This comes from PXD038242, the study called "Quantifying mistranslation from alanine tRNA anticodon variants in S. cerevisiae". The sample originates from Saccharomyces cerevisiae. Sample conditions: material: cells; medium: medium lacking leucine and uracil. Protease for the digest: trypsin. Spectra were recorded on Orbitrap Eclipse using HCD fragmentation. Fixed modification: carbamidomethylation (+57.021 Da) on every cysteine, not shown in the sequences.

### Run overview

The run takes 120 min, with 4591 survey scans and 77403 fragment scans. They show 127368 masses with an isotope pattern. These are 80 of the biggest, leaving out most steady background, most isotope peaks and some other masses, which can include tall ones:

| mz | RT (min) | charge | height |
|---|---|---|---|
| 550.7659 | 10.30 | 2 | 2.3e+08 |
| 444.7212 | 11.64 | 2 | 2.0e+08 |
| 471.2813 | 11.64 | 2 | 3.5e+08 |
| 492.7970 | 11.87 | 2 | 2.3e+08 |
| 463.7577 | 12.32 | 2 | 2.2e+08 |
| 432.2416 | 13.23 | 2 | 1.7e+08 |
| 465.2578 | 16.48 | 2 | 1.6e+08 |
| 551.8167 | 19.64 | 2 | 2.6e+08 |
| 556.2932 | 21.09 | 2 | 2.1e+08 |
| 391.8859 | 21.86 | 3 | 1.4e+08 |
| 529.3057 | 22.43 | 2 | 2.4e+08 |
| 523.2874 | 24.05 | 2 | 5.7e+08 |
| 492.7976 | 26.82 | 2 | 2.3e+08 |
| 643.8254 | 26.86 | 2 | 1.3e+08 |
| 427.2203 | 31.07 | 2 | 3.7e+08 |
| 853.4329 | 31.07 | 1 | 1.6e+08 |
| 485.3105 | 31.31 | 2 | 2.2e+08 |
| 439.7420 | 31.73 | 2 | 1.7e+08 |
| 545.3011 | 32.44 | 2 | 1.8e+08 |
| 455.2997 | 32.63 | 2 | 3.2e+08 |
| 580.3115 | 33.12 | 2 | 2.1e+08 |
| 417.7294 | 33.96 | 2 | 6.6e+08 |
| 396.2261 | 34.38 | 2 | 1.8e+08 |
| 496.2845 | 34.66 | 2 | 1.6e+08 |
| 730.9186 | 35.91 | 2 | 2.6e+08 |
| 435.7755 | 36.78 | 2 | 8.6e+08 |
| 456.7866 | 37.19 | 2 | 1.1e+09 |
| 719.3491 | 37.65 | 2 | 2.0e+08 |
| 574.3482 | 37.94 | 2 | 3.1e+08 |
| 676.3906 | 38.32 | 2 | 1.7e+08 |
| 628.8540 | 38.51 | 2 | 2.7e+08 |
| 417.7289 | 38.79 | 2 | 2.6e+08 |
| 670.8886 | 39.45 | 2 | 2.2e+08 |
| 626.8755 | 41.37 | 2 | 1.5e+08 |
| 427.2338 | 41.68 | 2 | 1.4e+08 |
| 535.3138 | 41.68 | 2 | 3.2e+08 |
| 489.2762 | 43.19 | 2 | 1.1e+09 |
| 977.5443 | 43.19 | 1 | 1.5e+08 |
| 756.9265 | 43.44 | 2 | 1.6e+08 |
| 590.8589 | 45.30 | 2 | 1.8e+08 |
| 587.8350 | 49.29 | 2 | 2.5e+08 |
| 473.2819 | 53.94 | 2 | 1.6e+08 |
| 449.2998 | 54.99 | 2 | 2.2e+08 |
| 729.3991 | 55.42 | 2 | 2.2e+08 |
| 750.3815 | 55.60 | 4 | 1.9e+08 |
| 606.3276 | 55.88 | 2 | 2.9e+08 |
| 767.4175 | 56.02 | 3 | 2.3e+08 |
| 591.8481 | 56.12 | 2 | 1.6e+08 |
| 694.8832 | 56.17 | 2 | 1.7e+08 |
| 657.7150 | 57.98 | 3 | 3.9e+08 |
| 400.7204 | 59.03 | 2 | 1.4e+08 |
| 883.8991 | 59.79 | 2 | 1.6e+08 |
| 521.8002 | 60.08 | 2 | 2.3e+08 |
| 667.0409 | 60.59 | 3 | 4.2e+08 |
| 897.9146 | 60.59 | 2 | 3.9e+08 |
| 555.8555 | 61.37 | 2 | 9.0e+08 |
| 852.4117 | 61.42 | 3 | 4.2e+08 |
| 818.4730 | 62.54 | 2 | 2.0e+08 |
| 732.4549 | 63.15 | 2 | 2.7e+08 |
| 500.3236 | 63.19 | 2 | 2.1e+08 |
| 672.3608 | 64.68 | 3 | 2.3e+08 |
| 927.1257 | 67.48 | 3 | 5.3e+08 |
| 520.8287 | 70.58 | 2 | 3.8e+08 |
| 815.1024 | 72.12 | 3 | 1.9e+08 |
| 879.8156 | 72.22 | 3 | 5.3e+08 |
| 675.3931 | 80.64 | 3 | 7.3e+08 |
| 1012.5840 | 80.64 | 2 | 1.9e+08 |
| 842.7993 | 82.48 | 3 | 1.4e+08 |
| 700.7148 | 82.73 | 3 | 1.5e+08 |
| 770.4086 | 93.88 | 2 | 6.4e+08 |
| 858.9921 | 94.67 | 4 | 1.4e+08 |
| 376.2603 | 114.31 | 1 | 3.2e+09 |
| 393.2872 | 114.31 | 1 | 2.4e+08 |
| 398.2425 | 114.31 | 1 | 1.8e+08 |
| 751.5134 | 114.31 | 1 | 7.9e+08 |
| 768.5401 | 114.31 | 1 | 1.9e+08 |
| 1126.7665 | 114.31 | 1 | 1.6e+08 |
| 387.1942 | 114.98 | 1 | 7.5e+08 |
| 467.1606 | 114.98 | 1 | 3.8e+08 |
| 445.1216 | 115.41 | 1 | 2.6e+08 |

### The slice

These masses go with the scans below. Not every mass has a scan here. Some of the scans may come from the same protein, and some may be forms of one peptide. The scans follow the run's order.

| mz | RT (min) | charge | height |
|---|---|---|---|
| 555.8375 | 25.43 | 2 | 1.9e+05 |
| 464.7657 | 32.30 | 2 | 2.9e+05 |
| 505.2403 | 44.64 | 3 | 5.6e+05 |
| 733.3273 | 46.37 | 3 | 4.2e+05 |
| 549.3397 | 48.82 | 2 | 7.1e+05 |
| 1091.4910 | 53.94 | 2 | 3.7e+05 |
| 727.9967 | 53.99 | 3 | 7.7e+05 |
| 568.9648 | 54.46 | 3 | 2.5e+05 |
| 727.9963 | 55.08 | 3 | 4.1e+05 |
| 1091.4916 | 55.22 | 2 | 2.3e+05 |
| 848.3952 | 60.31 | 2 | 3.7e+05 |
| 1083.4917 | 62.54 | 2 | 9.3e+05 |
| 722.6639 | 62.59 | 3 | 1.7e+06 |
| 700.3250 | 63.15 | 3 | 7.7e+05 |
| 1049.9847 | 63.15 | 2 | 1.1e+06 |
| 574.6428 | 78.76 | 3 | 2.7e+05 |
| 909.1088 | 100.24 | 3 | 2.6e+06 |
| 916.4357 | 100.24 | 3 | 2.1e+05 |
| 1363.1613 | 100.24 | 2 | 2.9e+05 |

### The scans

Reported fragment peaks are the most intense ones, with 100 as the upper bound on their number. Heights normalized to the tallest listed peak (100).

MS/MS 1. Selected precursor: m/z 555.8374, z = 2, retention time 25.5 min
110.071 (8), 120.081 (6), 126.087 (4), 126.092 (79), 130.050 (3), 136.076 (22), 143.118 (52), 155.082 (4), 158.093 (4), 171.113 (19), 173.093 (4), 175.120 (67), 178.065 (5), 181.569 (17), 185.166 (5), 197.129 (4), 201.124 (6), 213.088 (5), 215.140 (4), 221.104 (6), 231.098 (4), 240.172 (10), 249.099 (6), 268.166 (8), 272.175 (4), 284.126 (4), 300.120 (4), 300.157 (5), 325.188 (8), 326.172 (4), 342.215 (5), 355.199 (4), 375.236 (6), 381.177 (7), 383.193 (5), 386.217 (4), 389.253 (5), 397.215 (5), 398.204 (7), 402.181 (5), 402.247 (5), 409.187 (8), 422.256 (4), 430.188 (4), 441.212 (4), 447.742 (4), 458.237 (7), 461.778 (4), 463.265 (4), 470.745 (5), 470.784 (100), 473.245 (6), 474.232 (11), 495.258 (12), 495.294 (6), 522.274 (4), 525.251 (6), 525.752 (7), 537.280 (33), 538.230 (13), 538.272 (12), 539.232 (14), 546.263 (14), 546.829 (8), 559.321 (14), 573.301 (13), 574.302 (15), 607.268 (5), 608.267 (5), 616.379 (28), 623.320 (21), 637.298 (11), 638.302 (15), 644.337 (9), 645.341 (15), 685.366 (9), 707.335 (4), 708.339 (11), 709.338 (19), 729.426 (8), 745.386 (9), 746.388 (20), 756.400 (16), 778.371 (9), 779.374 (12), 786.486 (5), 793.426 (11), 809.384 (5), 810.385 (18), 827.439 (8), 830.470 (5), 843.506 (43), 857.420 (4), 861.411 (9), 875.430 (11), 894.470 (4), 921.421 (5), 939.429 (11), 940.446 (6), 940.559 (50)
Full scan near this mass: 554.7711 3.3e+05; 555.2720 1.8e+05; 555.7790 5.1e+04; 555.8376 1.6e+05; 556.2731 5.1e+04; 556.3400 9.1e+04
Fragment ions:
- 126.092: imm(K(ac)-NH3)
- 143.118: a1
- 158.093: y1-NH3
- 175.120: y1
- 240.172: a2
- 268.166: b2
- 325.188: b3
- 389.253: y3
- 422.256: y7(2+)
- 461.778: y8-H2O(2+)
- 470.784: y8(2+)
- 495.294: b4
- 546.829: p-H2O(2+)
- 616.379: y5
- 786.486: y6
- 843.506: y7
- 940.559: y8
Likeliest peptide: K(ac)PGK(ac)GK(ac)TLR
Probability: 90%
Source protein: Oligo(A)/oligo(T)-binding protein (DAT1, P13483)

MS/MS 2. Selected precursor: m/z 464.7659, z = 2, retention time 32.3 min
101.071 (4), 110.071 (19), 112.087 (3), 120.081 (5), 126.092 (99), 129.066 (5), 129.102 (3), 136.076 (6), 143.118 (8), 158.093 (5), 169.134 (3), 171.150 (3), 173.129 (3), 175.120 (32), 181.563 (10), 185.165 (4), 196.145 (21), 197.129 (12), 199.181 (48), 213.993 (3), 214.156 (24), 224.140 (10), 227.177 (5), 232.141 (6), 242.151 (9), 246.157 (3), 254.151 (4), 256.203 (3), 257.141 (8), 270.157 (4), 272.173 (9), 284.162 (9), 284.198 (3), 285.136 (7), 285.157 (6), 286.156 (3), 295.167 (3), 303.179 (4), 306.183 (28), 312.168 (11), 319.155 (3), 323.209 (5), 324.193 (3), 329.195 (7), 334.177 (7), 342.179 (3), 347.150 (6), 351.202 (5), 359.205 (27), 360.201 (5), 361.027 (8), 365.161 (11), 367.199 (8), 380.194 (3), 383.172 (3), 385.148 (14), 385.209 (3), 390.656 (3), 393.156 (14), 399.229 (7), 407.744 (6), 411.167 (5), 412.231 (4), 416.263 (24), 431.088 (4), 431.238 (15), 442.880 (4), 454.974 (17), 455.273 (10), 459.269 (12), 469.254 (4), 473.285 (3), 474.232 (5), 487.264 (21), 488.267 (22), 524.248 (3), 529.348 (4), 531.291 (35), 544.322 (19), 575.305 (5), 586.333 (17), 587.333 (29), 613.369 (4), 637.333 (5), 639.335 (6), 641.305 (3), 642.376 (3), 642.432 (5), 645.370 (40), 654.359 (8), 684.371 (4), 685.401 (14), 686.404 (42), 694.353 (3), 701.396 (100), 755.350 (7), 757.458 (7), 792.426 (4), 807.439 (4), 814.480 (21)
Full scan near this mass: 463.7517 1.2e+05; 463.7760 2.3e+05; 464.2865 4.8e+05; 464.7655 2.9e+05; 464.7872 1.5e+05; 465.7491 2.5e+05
Fragment ions:
- 101.071: imm(Q)
- 112.087: imm(R-NH3)
- 126.092: imm(K(ac)-NH3)
- 143.118: imm(K(ac))
- 158.093: y1-NH3
- 175.120: y1
- 232.141: y2
- 284.162: b2
- 360.201: y3
- 367.199: b3-H2O
- 385.209: b3
- 431.238: y4
- 544.322: y5
- 645.370: y6
Likeliest peptide: (ac)-AK(ac)TLAQGR
Probability: 90%
Source protein: Oligo(A)/oligo(T)-binding protein (DAT1, P13483)

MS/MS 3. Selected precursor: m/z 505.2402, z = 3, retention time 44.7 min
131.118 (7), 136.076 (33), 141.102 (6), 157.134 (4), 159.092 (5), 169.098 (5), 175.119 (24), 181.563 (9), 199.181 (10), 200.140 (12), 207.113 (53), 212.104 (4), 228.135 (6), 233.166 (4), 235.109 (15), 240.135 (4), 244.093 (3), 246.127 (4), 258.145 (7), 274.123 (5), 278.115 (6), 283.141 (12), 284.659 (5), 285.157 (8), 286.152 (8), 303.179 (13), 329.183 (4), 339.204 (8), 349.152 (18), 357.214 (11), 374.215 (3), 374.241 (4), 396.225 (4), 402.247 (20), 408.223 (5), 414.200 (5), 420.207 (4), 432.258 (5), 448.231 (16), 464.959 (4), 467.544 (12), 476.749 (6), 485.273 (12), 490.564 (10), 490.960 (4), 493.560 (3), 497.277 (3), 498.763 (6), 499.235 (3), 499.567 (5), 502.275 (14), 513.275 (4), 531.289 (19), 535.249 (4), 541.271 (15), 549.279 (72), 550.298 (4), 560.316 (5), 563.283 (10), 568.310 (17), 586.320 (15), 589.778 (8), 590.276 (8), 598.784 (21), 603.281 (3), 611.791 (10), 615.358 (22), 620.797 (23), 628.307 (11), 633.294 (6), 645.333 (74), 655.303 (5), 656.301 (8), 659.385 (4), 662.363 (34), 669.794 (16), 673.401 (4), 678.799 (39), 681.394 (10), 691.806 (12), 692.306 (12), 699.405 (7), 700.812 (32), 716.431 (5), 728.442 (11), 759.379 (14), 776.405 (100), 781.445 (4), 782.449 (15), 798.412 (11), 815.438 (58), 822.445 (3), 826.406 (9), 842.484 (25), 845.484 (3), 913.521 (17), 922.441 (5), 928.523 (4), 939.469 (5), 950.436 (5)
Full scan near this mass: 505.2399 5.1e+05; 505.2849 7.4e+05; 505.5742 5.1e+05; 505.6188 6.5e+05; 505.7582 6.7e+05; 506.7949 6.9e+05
Fragment ions: none made
Likeliest peptide: unknown

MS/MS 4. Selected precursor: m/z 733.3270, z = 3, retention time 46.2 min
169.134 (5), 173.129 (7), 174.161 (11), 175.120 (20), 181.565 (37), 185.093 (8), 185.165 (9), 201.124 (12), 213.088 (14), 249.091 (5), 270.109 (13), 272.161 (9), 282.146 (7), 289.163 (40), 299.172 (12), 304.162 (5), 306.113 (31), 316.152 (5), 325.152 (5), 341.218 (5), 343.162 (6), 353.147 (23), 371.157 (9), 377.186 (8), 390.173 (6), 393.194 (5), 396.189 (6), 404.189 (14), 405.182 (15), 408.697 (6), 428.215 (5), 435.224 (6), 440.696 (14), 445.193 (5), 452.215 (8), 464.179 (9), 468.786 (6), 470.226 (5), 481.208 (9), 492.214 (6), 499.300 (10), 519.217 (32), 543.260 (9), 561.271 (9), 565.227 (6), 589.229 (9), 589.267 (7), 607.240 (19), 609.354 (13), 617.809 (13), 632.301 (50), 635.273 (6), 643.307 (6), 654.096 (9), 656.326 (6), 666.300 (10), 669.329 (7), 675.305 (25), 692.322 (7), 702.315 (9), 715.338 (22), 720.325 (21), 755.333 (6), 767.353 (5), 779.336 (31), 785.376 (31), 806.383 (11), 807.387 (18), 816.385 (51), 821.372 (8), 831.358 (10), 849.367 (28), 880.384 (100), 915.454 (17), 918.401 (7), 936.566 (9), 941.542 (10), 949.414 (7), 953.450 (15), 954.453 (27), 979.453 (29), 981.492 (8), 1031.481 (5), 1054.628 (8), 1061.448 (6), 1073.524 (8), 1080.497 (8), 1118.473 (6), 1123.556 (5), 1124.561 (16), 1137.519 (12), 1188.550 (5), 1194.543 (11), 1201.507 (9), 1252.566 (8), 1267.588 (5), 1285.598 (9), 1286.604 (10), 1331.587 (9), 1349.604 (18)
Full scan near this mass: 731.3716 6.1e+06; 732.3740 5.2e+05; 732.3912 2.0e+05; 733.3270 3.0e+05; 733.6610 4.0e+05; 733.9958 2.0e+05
Fragment ions:
- 173.129: internal TV-CO
- 175.120: y1
- 185.093: internal PD-CO
- 201.124: internal TV
- 213.088: internal PD
- 249.091: internal TM(ox)
- 270.109: internal PDG
- 289.163: y2
- 306.113: b3
- 316.152: internal SDI
- 371.157: internal PDGT
- 377.186: a4
- 390.173: y6(2+)
- 404.189: y3
- 405.182: b4
- 408.697: y7-CH4SO(2+)
- 428.215: b5-CH4SO
- 440.696: y7(2+)
- 445.193: internal SDIE
- 470.226: internal PDGTV
- 492.214: b5
- 519.217: y4
- 589.229: b6-H2O
- 607.240: b6
- 632.301: y5
- 643.307: y12-CH4SO(2+)
- 656.326: b7-CH4SO
- 666.300: y12-H2O(2+)
- 675.305: y12(2+)
- 702.315: b7-H2O
- 715.338: y6-CH4SO
- 720.325: b7
- 779.336: y6
- 816.385: y7-CH4SO
- 821.372: a8
- 831.358: b8-H2O
- 849.367: b8
- 880.384: y7
- 915.454: y8-CH4SO
- 979.453: y8
- 1061.448: b10
- 1073.524: y10-CH4SO
- 1080.497: y9
- 1118.473: b11
- 1137.519: y10
- 1188.550: y11-CH4SO
- 1201.507: b12-H2O
- 1285.598: y12-CH4SO
- 1286.604: y12-CH4SO isotope
- 1331.587: y12-H2O
- 1349.604: y12
Likeliest peptide: TGM(ox)VSDIEPDGTVTM(ox)LDDNR
Probability: 99%
Source protein: Ubiquitin-activating enzyme E1 1 (UBA1, P22515)

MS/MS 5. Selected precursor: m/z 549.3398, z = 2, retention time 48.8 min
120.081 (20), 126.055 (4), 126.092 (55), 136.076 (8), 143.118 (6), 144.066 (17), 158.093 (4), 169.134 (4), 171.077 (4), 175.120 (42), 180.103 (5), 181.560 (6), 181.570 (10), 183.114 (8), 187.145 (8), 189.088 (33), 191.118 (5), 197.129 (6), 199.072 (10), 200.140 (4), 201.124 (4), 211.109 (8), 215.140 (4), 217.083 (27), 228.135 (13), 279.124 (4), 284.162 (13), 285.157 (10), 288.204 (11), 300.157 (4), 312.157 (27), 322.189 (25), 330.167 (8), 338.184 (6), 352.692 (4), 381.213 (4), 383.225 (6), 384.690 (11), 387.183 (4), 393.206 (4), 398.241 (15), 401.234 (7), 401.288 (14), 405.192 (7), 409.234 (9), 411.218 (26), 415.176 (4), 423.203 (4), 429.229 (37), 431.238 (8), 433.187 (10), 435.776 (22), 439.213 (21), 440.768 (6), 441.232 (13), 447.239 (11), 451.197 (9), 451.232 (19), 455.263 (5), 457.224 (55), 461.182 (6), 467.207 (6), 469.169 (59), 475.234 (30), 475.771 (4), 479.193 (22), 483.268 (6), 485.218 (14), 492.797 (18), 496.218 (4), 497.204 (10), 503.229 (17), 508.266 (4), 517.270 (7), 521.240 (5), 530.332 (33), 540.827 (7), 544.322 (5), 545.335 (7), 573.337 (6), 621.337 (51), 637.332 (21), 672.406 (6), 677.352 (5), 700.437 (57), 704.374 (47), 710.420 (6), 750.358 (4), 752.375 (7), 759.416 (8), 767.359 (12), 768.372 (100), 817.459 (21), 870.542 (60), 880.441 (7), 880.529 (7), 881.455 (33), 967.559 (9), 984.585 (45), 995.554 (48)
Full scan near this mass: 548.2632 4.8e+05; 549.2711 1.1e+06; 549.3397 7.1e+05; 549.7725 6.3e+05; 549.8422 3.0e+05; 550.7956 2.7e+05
Fragment ions:
- 126.092: imm(K(ac)-NH3)
- 143.118: imm(K(ac))
- 158.093: y1-NH3
- 175.120: y1
- 200.140: a2
- 211.109: b2-NH3
- 228.135: b2
- 288.204: y2
- 381.213: b3-NH3
- 398.241: b3
- 401.288: y3
- 435.776: y6(2+)
- 455.263: internal NK(ac)K(ac)
- 492.797: y7(2+)
- 530.332: y4
- 540.827: p-NH3(2+)
- 700.437: y5
- 870.542: y6
- 967.559: y7-NH3
- 984.585: y7
Likeliest peptide: INK(ac)K(ac)ELLR
Probability: 90%
Source protein: Probable NADPH:adrenodoxin oxidoreductase, mitochondrial (ARH1, P48360)

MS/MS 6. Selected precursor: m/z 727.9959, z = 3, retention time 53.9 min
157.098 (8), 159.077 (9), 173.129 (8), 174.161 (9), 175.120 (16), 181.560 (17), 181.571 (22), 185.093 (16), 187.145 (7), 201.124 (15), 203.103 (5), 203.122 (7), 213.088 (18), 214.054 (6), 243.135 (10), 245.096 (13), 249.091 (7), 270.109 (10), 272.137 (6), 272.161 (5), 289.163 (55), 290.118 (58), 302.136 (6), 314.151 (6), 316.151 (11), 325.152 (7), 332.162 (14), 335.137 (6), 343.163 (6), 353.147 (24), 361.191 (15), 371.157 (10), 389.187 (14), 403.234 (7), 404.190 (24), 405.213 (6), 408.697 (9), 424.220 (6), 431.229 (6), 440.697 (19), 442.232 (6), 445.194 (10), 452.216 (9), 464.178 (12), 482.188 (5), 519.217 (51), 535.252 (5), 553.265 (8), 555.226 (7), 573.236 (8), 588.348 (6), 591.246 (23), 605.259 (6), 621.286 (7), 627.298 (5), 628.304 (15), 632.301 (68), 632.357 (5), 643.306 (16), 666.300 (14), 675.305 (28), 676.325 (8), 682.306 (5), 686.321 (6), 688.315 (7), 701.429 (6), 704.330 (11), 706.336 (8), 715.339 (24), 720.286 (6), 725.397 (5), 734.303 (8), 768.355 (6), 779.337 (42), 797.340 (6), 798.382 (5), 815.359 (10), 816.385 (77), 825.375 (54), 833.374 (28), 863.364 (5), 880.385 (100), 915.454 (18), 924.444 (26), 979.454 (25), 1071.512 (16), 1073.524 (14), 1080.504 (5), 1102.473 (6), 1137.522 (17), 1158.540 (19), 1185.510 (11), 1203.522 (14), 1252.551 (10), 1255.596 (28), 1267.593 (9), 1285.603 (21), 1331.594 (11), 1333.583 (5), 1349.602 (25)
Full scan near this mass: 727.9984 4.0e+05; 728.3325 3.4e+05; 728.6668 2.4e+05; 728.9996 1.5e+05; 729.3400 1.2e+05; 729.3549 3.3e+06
Compared with scan 4, this peptide measures about 15.99 Da lighter. Shared peaks include scan 4's y6, y7, y7(2+), y8, y9, y10, y12 and y12(2+). Moved by the same mass: that scan's b3 to 290.118, b4 to 389.187, b6 to 591.246, b7 to 704.330, b8 to 833.374.
Fragment ions:
- 159.077: b2
- 173.129: internal TV-CO
- 175.120: y1
- 185.093: internal PD-CO
- 201.124: internal TV
- 213.088: internal PD
- 243.135: internal IE
- 249.091: internal TM(ox)
- 270.109: internal PDG
- 272.137: y2-NH3
- 289.163: y2
- 290.118: b3
- 302.136: internal VSD
- 316.151: internal SDI
- 361.191: a4
- 371.157: internal PDGT
- 389.187: b4
- 404.190: y3
- 408.697: y7-CH4SO(2+)
- 440.697: y7(2+)
- 445.194: internal SDIE
- 519.217: y4
- 573.236: b6-H2O
- 591.246: b6
- 632.301: y5
- 643.306: y12-CH4SO(2+)
- 666.300: y12-H2O(2+)
- 675.305: y12(2+)
- 686.321: b7-H2O
- 704.330: b7
- 715.339: y6-CH4SO
- 779.337: y6
- 815.359: b8-H2O
- 816.385: y7-CH4SO
- 833.374: b8
- 863.364: y7-NH3
- 880.385: y7
- 915.454: y8-CH4SO
- 979.454: y8
- 1073.524: y10-CH4SO
- 1080.504: y9
- 1102.473: b11
- 1137.522: y10
- 1185.510: b12-H2O
- 1203.522: b12
- 1252.551: y11
- 1285.603: y12-CH4SO
- 1331.594: y12-H2O
- 1349.602: y12
Likeliest peptide: TGMVSDIEPDGTVTM(ox)LDDNR
Probability: 99%
Source protein: Ubiquitin-activating enzyme E1 1 (UBA1, P22515)

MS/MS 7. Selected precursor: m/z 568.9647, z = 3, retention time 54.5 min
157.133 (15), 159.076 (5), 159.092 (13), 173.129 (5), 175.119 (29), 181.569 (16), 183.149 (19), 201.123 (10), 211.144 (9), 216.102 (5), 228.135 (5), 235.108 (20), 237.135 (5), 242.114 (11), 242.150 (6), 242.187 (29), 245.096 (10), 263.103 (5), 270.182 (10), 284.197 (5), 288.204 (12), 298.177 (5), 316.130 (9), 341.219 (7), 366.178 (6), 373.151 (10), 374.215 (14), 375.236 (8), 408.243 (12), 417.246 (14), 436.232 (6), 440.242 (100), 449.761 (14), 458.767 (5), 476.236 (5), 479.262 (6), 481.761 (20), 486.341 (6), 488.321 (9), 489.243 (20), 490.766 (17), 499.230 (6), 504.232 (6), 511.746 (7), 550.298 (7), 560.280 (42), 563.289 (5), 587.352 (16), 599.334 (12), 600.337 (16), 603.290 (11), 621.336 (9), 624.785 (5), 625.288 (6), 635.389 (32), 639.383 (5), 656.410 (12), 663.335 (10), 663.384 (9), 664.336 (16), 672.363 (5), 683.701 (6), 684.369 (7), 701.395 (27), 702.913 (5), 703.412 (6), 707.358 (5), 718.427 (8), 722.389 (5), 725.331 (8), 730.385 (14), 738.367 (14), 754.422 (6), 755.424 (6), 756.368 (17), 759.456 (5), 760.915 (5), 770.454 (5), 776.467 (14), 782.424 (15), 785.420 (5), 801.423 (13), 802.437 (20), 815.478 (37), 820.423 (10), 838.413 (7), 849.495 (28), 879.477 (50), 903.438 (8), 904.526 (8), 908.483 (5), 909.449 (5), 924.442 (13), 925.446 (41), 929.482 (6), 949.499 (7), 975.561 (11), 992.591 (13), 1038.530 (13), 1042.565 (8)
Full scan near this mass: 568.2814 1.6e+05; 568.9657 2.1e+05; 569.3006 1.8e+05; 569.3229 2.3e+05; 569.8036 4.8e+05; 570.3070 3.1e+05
Fragment ions:
- 175.119: y1
- 235.108: a2
- 245.096: b2-H2O
- 263.103: b2
- 288.204: y2
- 417.246: y3
- 499.230: b4
- 563.289: p-NH3(3+)
- 587.352: y4
- 672.363: y10(2+)
- 684.369: y5-NH3
- 701.395: y5
- 756.368: b6
- 785.420: y6-NH3
- 802.437: y6
- 903.438: b7
Likeliest peptide: DFVHSK(ac)FTNK(ac)ELR
Probability: 90%
Source protein: Probable NADPH:adrenodoxin oxidoreductase, mitochondrial (ARH1, P48360)

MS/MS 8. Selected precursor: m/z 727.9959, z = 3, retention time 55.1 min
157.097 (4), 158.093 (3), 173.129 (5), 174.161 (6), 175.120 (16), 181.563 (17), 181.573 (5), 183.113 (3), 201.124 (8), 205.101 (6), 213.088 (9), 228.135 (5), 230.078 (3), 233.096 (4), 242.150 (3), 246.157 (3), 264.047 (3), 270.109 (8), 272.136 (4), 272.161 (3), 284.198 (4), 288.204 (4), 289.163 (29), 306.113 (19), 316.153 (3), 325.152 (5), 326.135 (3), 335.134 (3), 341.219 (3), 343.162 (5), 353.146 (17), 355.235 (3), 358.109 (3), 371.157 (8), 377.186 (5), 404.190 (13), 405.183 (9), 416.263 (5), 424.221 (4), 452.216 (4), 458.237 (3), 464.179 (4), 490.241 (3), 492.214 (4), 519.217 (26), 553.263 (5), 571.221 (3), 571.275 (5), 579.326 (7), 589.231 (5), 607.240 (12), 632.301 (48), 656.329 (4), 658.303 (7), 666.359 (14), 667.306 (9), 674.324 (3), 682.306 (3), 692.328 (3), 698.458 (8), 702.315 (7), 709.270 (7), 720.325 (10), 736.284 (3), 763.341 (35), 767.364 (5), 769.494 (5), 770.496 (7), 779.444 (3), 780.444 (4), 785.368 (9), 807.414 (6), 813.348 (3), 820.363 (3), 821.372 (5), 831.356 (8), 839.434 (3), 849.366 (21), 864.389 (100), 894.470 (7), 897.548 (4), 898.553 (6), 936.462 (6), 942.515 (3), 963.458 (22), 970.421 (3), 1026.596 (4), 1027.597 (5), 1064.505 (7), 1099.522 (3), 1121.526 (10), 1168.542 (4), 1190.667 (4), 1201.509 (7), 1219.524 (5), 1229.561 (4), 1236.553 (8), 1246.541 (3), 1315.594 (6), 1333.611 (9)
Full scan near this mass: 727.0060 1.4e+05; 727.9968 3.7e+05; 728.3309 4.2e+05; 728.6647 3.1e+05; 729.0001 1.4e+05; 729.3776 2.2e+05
The same precursor as scan 6. A modification may sit on another residue here, which would move the fragments between the two sites. Recurring here: that scan's y1, y2, y3, y4 and y5.
Fragment ions:
- 158.093: y1-NH3
- 173.129: internal TV-CO
- 175.120: y1
- 183.113: internal TV-H2O
- 201.124: internal TV
- 205.101: internal TM-CO
- 213.088: internal PD
- 230.078: internal DN
- 233.096: internal TM
- 270.109: internal PDG
- 272.136: y2-NH3
- 289.163: y2
- 306.113: b3
- 316.153: internal SDI
- 371.157: internal PDGT
- 377.186: a4
- 404.190: y3
- 405.183: b4
- 492.214: b5
- 519.217: y4
- 571.275: internal PDGTVT
- 589.231: b6-H2O
- 607.240: b6
- 632.301: y5
- 656.329: b7-CH4SO
- 658.303: y12-H2O(2+)
- 667.306: y12(2+)
- 692.328: a7
- 702.315: b7-H2O
- 720.325: b7
- 763.341: y6
- 785.368: b8-CH4SO
- 821.372: a8
- 831.356: b8-H2O
- 849.366: b8
- 864.389: y7
- 963.458: y8
- 1064.505: y9
- 1121.526: y10
- 1201.509: b12-H2O
- 1219.524: b12
- 1236.553: y11
- 1315.594: y12-H2O
- 1333.611: y12
Likeliest peptide: TGM(ox)VSDIEPDGTVTMLDDNR
Probability: 99%
Source protein: Ubiquitin-activating enzyme E1 1 (UBA1, P22515)

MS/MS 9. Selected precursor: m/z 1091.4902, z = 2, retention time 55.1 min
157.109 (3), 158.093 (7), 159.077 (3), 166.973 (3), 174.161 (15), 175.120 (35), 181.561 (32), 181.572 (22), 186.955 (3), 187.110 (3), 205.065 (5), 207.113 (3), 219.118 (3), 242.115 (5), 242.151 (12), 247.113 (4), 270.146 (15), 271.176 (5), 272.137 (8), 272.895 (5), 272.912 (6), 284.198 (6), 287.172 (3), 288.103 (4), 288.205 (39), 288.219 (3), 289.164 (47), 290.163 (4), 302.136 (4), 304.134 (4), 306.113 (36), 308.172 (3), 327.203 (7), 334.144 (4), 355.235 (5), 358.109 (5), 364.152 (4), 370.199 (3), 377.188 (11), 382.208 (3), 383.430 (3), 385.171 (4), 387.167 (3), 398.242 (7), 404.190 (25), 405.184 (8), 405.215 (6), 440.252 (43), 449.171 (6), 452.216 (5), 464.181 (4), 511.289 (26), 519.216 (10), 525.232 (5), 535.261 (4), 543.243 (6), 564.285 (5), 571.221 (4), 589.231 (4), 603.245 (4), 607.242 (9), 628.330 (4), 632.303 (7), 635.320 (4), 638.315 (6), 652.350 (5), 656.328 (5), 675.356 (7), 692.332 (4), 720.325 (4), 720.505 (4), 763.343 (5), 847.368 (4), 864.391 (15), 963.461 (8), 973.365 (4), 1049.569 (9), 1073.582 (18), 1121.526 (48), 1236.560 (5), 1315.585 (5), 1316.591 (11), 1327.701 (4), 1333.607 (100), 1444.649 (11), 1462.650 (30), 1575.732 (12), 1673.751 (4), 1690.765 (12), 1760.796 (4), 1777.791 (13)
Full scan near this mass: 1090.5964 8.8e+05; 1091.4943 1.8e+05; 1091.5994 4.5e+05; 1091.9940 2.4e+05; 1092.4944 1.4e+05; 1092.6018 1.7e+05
The same neutral mass as scan 6, at another charge. A modification may sit on another residue here, which would move the fragments between the two sites. The peaks in common include that scan's b2, y1, y2, y3, y4 and y5.
Fragment ions:
- 157.109: y1-H2O
- 158.093: y1-NH3
- 159.077: b2
- 175.120: y1
- 187.110: internal VS
- 205.065: internal GM(ox)
- 219.118: internal M(ox)V-CO
- 242.115: b3-CH4SO
- 247.113: internal M(ox)V
- 272.137: y2-NH3
- 288.103: b3-H2O
- 289.164: y2
- 302.136: internal VSD
- 304.134: internal GM(ox)V
- 306.113: b3
- 334.144: internal M(ox)VS
- 377.188: a4
- 387.167: b4-H2O
- 404.190: y3
- 405.184: b4
- 449.171: internal M(ox)VSD
- 519.216: y4
- 543.243: b6-CH4SO
- 589.231: b6-H2O
- 607.242: b6
- 632.303: y5
- 656.328: b7-CH4SO
- 692.332: a7
- 720.325: b7
- 763.343: y6
- 847.368: y7-NH3
- 864.391: y7
- 963.461: y8
- 1121.526: y10
- 1236.560: y11
- 1315.585: y12-H2O
- 1316.591: y12-NH3
- 1333.607: y12
- 1444.649: y13-H2O
- 1462.650: y13
- 1575.732: y14
- 1673.751: y15-NH3
- 1690.765: y15
- 1760.796: b17-H2O
- 1777.791: y16
Likeliest peptide: TGM(ox)VSDIEPDGTVTMLDDNR
Probability: 99%
Source protein: Ubiquitin-activating enzyme E1 1 (UBA1, P22515)

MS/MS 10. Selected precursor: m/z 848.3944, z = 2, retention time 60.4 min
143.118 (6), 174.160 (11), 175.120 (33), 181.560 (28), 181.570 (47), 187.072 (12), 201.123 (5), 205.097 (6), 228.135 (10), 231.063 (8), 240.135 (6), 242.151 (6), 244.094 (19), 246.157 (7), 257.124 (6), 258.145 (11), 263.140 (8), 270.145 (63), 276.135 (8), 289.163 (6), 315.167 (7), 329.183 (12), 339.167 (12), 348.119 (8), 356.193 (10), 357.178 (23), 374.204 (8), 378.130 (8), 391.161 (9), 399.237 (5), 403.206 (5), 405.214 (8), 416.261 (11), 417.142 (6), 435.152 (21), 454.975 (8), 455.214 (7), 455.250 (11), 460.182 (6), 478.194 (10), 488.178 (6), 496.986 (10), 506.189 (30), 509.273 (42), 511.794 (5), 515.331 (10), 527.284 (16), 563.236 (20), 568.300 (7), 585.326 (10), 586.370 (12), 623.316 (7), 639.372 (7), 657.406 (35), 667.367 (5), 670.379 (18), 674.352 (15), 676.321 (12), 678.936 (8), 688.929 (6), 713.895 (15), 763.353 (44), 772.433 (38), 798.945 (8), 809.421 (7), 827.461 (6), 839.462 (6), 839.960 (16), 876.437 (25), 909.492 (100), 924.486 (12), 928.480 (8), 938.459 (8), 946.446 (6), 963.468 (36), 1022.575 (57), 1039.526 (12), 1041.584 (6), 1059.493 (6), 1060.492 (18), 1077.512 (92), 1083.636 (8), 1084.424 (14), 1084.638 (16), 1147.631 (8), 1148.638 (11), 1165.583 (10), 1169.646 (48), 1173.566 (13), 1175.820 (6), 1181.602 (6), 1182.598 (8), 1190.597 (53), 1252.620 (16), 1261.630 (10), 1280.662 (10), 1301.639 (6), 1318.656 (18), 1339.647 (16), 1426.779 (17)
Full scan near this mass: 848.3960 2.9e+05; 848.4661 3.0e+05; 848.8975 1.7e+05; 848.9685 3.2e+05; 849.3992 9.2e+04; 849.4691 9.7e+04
Fragment ions:
- 175.120: y1
- 231.063: b2
- 242.151: internal GAI
- 276.135: internal FGA
- 289.163: y2
- 315.167: internal INS
- 356.193: internal GAIN
- 378.130: b3
- 391.161: internal DFGA
- 403.206: y3
- 417.142: b4-H2O
- 435.152: b4
- 478.194: a5
- 488.178: b5-H2O
- 506.189: b5
- 563.236: y4
- 676.321: y5
- 763.353: y6
- 876.437: y7
- 946.446: y8-NH3
- 963.468: y8
- 1059.493: y9-H2O
- 1060.492: y9-NH3
- 1077.512: y9
- 1173.566: y10-NH3
- 1190.597: y10
- 1261.630: y11
- 1301.639: y12-NH3
- 1318.656: y12
Likeliest peptide: DDFGAINSLSLCNNR
Probability: 99%
Source protein: Probable NADPH:adrenodoxin oxidoreductase, mitochondrial (ARH1, P48360)

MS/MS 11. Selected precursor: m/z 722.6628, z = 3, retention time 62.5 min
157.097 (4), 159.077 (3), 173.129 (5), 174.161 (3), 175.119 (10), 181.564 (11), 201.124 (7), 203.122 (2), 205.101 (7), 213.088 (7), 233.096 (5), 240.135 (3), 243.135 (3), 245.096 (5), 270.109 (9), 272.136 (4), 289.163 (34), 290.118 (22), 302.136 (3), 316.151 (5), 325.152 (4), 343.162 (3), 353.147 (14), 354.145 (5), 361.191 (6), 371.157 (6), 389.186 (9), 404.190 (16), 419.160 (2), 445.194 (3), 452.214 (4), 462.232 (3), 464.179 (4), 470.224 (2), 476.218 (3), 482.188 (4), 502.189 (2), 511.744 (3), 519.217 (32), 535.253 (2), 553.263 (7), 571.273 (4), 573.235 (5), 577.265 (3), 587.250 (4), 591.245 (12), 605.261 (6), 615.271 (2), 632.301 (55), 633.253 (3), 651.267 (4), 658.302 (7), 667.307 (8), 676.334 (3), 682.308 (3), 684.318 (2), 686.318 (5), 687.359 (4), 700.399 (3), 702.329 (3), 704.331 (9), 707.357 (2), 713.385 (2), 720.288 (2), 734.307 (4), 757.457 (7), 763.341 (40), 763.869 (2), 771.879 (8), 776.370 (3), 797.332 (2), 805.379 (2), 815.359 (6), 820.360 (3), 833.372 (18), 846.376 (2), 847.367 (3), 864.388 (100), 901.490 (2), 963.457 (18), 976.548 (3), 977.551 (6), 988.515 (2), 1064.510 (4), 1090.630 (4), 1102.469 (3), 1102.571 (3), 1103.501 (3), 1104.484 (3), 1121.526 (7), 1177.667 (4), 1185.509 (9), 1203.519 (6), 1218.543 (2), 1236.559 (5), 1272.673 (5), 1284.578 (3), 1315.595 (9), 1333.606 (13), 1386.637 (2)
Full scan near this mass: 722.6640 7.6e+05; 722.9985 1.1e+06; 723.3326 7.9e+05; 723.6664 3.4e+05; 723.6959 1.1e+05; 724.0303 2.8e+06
Relative to scan 9, the neutral mass is about 16.00 Da lighter. Recurring here: scan 9's y4, y5, y6, y7, y8, y10, y11 and y12. Shifted by that mass: scan 9's b3 to 290.118, b4 to 389.186, b6 to 591.245, b7 to 704.331.
Fragment ions:
- 159.077: b2
- 173.129: internal TV-CO
- 175.119: y1
- 201.124: internal TV
- 205.101: internal TM-CO
- 213.088: internal PD
- 233.096: internal TM
- 243.135: internal IE
- 270.109: internal PDG
- 272.136: y2-NH3
- 289.163: y2
- 290.118: b3
- 302.136: internal VSD
- 316.151: internal SDI
- 361.191: a4
- 371.157: internal PDGT
- 389.186: b4
- 404.190: y3
- 445.194: internal SDIE
- 470.224: internal PDGTV
- 476.218: b5
- 502.189: y4-NH3
- 519.217: y4
- 571.273: internal PDGTVT
- 573.235: b6-H2O
- 591.245: b6
- 615.271: y5-NH3
- 632.301: y5
- 658.302: y12-H2O(2+)
- 667.307: y12(2+)
- 676.334: a7
- 686.318: b7-H2O
- 704.331: b7
- 763.341: y6
- 805.379: a8
- 815.359: b8-H2O
- 833.372: b8
- 846.376: y7-H2O
- 847.367: y7-NH3
- 864.388: y7
- 963.457: y8
- 1064.510: y9
- 1102.469: b11
- 1121.526: y10
- 1185.509: b12-H2O
- 1203.519: b12
- 1218.543: y11-H2O
- 1236.559: y11
- 1284.578: b13-H2O
- 1315.595: y12-H2O
- 1333.606: y12
Likeliest peptide: TGMVSDIEPDGTVTMLDDNR
Probability: 99%
Source protein: Ubiquitin-activating enzyme E1 1 (UBA1, P22515)

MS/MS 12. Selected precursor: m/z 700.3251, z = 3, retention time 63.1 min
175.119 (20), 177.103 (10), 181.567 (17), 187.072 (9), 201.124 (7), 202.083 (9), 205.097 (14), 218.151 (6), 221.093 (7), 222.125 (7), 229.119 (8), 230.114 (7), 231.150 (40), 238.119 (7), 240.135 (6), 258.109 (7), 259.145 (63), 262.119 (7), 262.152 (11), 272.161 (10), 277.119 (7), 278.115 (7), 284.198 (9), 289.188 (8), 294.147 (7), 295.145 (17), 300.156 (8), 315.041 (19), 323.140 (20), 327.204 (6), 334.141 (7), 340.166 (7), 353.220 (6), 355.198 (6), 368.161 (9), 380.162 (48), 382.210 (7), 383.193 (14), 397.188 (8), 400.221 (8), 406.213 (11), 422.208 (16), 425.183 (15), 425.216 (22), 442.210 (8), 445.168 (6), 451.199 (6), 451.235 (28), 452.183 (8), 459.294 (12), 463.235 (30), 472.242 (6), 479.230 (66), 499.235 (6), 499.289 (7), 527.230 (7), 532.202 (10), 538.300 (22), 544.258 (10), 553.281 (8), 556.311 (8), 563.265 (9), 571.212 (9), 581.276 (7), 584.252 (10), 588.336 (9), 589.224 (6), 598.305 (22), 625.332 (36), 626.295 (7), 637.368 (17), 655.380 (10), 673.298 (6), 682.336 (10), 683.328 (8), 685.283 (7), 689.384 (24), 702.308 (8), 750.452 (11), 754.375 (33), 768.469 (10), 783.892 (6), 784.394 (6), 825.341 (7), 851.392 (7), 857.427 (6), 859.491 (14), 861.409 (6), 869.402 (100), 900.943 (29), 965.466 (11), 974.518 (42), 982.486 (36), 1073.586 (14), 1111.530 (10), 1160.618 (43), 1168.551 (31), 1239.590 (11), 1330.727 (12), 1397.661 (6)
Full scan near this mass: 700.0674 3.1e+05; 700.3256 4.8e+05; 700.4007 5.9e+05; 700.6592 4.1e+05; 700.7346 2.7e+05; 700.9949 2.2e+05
Fragment ions:
- 175.119: y1
- 230.114: internal SAA
- 258.109: internal AGE
- 262.152: y2
- 272.161: internal LSA
- 300.156: internal GEI
- 425.216: y3
- 445.168: b4
- 532.202: b5
- 538.300: y4
- 571.212: b6-H2O
- 589.224: b6
- 625.332: y5
- 685.283: b7-NH3
- 702.308: b7
- 754.375: y6
- 784.394: y15(2+)
- 851.392: y7-H2O
- 869.402: y7
- 965.466: y8-NH3
- 982.486: y8
- 1111.530: y9
- 1168.551: y10
- 1239.590: y11
- 1397.661: y13
Likeliest peptide: (ac)-SSNNSGLSAAGEIDESLYSR
Probability: 99%
Source protein: Ubiquitin-activating enzyme E1 1 (UBA1, P22515)

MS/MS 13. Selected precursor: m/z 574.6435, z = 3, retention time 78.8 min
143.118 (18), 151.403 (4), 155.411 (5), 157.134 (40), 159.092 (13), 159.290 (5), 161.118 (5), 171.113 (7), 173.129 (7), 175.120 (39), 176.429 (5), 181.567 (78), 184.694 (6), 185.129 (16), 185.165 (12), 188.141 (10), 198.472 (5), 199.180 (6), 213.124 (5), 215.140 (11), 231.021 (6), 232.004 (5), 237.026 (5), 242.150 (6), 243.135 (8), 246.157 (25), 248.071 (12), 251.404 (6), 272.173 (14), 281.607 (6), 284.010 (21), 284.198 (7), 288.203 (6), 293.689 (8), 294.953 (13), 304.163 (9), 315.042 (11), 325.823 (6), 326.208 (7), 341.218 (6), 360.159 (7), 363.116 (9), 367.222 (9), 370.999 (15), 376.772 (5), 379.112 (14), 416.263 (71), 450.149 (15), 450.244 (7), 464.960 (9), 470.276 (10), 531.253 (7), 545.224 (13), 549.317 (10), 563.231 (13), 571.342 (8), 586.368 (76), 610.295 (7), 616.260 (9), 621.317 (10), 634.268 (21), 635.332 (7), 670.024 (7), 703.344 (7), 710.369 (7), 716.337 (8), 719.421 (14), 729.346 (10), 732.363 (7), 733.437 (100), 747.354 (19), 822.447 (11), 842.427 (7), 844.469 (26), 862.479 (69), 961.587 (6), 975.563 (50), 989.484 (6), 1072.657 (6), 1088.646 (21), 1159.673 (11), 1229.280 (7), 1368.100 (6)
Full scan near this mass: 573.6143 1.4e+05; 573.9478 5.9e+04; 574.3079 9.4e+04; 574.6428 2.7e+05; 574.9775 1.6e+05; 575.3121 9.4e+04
Fragment ions:
- 143.118: imm(K(ac))
- 157.134: a2
- 175.120: y1
- 185.129: b2
- 215.140: internal LE-CO
- 242.150: internal K(ac)A
- 243.135: internal LE
- 246.157: y2
- 248.071: internal SC
- 293.689: y4(2+)
- 341.218: internal K(ac)K(ac)
- 363.116: internal CMA
- 367.222: y5(2+)
- 379.112: internal SCM
- 416.263: y3
- 450.149: internal SCMA
- 545.224: b5-H2O
- 563.231: b5
- 571.342: y9-H2O(2+)
- 586.368: y4
- 616.260: b6-H2O
- 634.268: b6
- 729.346: b7-H2O
- 733.437: y5
- 747.354: b7
- 842.427: b8-H2O
- 844.469: y6-H2O
- 862.479: y6
- 975.563: y7
- 989.484: b9
- 1088.646: y8
- 1159.673: y9
Likeliest peptide: ALSCMALLEFK(ac)K(ac)AR
Probability: 90%
Source protein: Serine/threonine-protein phosphatase T (PPT1, P53043)

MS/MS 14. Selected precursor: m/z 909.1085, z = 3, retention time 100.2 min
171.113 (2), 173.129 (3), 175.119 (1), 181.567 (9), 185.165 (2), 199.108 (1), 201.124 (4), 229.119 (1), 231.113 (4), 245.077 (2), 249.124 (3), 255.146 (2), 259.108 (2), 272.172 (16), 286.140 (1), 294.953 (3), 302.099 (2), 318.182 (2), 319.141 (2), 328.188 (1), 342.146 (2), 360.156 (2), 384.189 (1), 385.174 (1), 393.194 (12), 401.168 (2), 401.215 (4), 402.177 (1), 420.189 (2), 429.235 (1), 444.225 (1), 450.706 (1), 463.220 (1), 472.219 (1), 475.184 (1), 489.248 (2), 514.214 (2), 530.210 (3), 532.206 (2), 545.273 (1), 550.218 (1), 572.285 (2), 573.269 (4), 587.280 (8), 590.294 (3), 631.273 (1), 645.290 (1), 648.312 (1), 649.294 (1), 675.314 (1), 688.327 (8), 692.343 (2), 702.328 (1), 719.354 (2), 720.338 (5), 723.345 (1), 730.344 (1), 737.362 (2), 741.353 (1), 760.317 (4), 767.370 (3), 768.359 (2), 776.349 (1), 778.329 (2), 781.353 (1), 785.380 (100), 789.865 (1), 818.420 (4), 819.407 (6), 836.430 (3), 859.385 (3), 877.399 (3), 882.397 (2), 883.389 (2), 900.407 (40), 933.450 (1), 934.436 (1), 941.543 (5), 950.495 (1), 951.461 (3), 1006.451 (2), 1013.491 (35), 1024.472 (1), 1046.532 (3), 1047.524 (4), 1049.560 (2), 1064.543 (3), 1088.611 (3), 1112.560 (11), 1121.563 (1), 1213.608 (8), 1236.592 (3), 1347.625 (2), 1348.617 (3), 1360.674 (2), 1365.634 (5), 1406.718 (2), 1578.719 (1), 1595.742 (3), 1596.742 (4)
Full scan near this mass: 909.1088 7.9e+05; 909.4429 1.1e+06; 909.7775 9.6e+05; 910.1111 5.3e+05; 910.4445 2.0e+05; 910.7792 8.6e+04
Fragment ions:
- 171.113: b2
- 173.129: internal TV-CO
- 175.119: y1
- 199.108: internal PT
- 201.124: internal TV
- 229.119: internal DL
- 231.113: internal TF-H2O
- 245.077: internal DE
- 249.124: internal TF
- 255.146: y2-NH3
- 272.172: y2
- 286.140: internal DLG
- 302.099: internal GDE
- 318.182: b3
- 319.141: internal FGN
- 328.188: internal VDL
- 384.189: y3-NH3
- 385.174: internal PTGE
- 393.194: y7(2+)
- 401.168: internal DLGD
- 401.215: y3
- 420.189: internal FGNT
- 429.235: internal TVLD
- 450.706: y8(2+)
- 463.220: internal TFVD
- 472.219: b5-NH3
- 489.248: b5
- 514.214: internal PTGEE
- 572.285: b6-H2O
- 573.269: b6-NH3
- 587.280: y5
- 590.294: b6
- 688.327: y6
- 719.354: b7-H2O
- 720.338: b7-NH3
- 737.362: b7
- 767.370: y7-H2O
- 768.359: y7-NH3
- 785.380: y7
- 818.420: b8-H2O
- 819.407: b8-NH3
- 836.430: b8
- 882.397: y8-H2O
- 883.389: y8-NH3
- 900.407: y8
- 933.450: b9-H2O
- 934.436: b9-NH3
- 951.461: b9
- 1013.491: y9
- 1046.532: b10-H2O
- 1047.524: b10-NH3
- 1064.543: b10
- 1112.560: y10
- 1121.563: b11
- 1213.608: y11
- 1236.592: b12
- 1347.625: b13-H2O
- 1348.617: b13-NH3
- 1360.674: y12
- 1365.634: b13
- 1595.742: b15-H2O
- 1596.742: b15-H2O isotope
Likeliest peptide: GLFGNTFVDLGDEFTVLDPTGEEPR
Probability: 99%
Source protein: Ubiquitin-activating enzyme E1 1 (UBA1, P22515)

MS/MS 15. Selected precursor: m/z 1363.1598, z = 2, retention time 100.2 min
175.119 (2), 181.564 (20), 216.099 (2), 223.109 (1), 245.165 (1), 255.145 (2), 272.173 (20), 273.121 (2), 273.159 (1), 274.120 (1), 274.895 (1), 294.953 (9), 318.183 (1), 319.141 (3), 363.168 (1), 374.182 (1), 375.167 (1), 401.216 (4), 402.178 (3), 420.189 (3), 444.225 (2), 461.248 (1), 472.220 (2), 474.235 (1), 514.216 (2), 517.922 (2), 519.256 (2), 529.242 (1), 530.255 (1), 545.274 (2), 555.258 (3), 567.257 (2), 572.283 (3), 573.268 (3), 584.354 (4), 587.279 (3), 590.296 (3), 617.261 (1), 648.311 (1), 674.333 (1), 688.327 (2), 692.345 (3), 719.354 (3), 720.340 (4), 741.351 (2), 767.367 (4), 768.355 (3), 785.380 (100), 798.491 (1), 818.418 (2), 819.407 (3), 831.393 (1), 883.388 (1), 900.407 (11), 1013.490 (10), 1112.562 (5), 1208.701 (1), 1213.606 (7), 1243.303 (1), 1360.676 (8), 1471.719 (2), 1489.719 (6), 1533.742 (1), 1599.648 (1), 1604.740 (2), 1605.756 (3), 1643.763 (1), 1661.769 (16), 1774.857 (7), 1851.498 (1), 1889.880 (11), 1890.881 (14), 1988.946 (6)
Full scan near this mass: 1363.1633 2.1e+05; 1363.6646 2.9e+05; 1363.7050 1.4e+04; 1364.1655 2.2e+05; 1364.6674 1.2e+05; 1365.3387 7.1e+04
Same neutral mass as scan 14, at another charge and at about the same time. The peaks in common include that scan's y5, y6, y7, y8, y9, y10, y11 and y12.
Fragment ions:
- 175.119: y1
- 216.099: internal NT
- 255.145: y2-NH3
- 272.173: y2
- 273.121: internal GNT
- 318.183: b3
- 319.141: internal FGN
- 363.168: internal NTF
- 401.216: y3
- 420.189: internal FGNT
- 472.220: b5-NH3
- 514.216: internal PTGEE
- 530.255: y4
- 572.283: b6-H2O
- 573.268: b6-NH3
- 587.279: y5
- 590.296: b6
- 688.327: y6
- 719.354: b7-H2O
- 720.340: b7-NH3
- 767.367: y7-H2O
- 768.355: y7-NH3
- 785.380: y7
- 818.418: b8-H2O
- 819.407: b8-NH3
- 831.393: y15(2+)
- 883.388: y8-NH3
- 900.407: y8
- 1013.490: y9
- 1112.562: y10
- 1213.606: y11
- 1360.676: y12
- 1471.719: y13-H2O
- 1489.719: y13
- 1604.740: y14
- 1605.756: y14 isotope
- 1643.763: y15-H2O
- 1661.769: y15
- 1774.857: y16
- 1889.880: y17
- 1890.881: y17 isotope
- 1988.946: y18
Likeliest peptide: GLFGNTFVDLGDEFTVLDPTGEEPR
Probability: 99%
Source protein: Ubiquitin-activating enzyme E1 1 (UBA1, P22515)

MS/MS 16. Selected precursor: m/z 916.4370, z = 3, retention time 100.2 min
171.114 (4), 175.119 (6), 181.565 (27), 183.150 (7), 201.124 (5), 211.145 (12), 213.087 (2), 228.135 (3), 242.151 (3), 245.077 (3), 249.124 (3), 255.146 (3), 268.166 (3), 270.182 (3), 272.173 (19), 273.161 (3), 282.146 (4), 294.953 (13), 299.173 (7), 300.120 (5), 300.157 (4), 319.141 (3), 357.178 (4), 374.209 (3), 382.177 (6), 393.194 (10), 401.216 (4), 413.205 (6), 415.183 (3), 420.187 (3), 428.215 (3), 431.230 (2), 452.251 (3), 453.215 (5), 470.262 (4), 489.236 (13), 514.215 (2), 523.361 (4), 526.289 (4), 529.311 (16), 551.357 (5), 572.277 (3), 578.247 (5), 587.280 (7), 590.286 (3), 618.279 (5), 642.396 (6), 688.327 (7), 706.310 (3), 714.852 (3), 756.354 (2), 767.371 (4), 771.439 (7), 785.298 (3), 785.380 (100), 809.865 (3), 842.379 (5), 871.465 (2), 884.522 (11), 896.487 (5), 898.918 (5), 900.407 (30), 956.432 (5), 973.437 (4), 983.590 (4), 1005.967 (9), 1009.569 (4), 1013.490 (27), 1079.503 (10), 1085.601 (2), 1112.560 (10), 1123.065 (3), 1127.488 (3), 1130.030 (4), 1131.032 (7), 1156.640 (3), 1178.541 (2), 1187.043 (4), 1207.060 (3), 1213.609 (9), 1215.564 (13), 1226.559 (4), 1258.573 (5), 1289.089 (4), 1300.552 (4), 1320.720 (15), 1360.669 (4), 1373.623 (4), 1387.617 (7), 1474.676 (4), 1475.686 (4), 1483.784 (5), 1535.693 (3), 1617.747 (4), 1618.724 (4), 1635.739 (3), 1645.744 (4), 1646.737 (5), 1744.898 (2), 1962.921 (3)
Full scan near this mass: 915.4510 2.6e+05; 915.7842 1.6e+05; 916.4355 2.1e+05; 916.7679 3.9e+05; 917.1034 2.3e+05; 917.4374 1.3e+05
Against scan 15, this peptide measures about 21.98 Da heavier. Shared peaks include scan 15's y5, y6, y7, y8, y9, y10, y11 and y12. Shifted by that mass, divided by the ion's charge: scan 15's y15(2+) to 842.379.
Fragment ions:
- 171.114: b2
- 175.119: y1
- 201.124: internal TV
- 213.087: internal DP
- 249.124: internal TF
- 255.146: y2-NH3
- 272.173: y2
- 319.141: internal FGN
- 393.194: y7(2+)
- 401.216: y3
- 420.187: internal FGNT
- 514.215: internal PTGEE
- 587.280: y5
- 688.327: y6
- 767.371: y7-H2O
- 785.380: y7
- 842.379: y15(2+)
- 898.918: y16(2+)
- 900.407: y8
- 956.432: y17(2+)
- 1005.967: y18(2+)
- 1013.490: y9
- 1079.503: y19(2+)
- 1112.560: y10
- 1130.030: y20(2+)
- 1178.541: y21-NH3(2+)
- 1187.043: y21(2+)
- 1213.609: y11
- 1215.564: y22(2+)
- 1258.573: b12
- 1289.089: y23(2+)
- 1360.669: y12
- 1387.617: b13
- 1635.739: b15
- 1962.921: b18
Likeliest peptide: GLFGNTFVDLGDEFTVLDPTGEEPR with a sodium ion in place of a proton (+21.982 Da); the site is not settled
Probability: 90%
Source protein: Ubiquitin-activating enzyme E1 1 (UBA1, P22515)

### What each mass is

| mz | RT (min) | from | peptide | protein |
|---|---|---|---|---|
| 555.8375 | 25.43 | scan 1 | K(ac)PGK(ac)GK(ac)TLR | DAT1 |
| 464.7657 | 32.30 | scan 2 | (ac)-AK(ac)TLAQGR | DAT1 |
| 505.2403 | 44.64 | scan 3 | unassigned | - |
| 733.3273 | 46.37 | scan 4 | TGM(ox)VSDIEPDGTVTM(ox)LDDNR | UBA1 |
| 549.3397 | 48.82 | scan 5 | INK(ac)K(ac)ELLR | ARH1 |
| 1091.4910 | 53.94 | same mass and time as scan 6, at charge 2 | TGMVSDIEPDGTVTM(ox)LDDNR | UBA1 |
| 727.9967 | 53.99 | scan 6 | TGMVSDIEPDGTVTM(ox)LDDNR | UBA1 |
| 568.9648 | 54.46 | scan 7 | DFVHSK(ac)FTNK(ac)ELR | ARH1 |
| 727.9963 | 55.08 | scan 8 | TGM(ox)VSDIEPDGTVTMLDDNR | UBA1 |
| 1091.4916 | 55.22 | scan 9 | TGM(ox)VSDIEPDGTVTMLDDNR | UBA1 |
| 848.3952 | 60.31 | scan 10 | DDFGAINSLSLCNNR | ARH1 |
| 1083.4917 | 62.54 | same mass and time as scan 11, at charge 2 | TGMVSDIEPDGTVTMLDDNR | UBA1 |
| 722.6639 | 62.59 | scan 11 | TGMVSDIEPDGTVTMLDDNR | UBA1 |
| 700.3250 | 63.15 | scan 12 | (ac)-SSNNSGLSAAGEIDESLYSR | UBA1 |
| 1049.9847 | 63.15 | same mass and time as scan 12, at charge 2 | (ac)-SSNNSGLSAAGEIDESLYSR | UBA1 |
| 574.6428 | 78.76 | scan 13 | ALSCMALLEFK(ac)K(ac)AR | PPT1 |
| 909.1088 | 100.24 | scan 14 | GLFGNTFVDLGDEFTVLDPTGEEPR | UBA1 |
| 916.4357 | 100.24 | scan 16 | GLFGNTFVDLGDEFTVLDPTGEEPR with a sodium ion in place of a proton (+21.982 Da) (unlocalised) | UBA1 |
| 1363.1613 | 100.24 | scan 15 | GLFGNTFVDLGDEFTVLDPTGEEPR | UBA1 |

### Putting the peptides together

- Scans 1 and 2: 2 peptides of Oligo(A)/oligo(T)-binding protein (DAT1, P13483). These scans cover residues 2-9 and 16-24 of its 248 residues.
- Scans 4, 6, 8, 9, 11, 12, 14, 15 and 16: 3 peptides of Ubiquitin-activating enzyme E1 1 (UBA1, P22515). These scans cover residues 2-21 and 158-202 of its 1024 residues.
- Scans 5, 7 and 10: 3 peptides of Probable NADPH:adrenodoxin oxidoreductase, mitochondrial (ARH1, P48360). These scans cover residues 225-237, 320-334 and 462-469 of its 493 residues.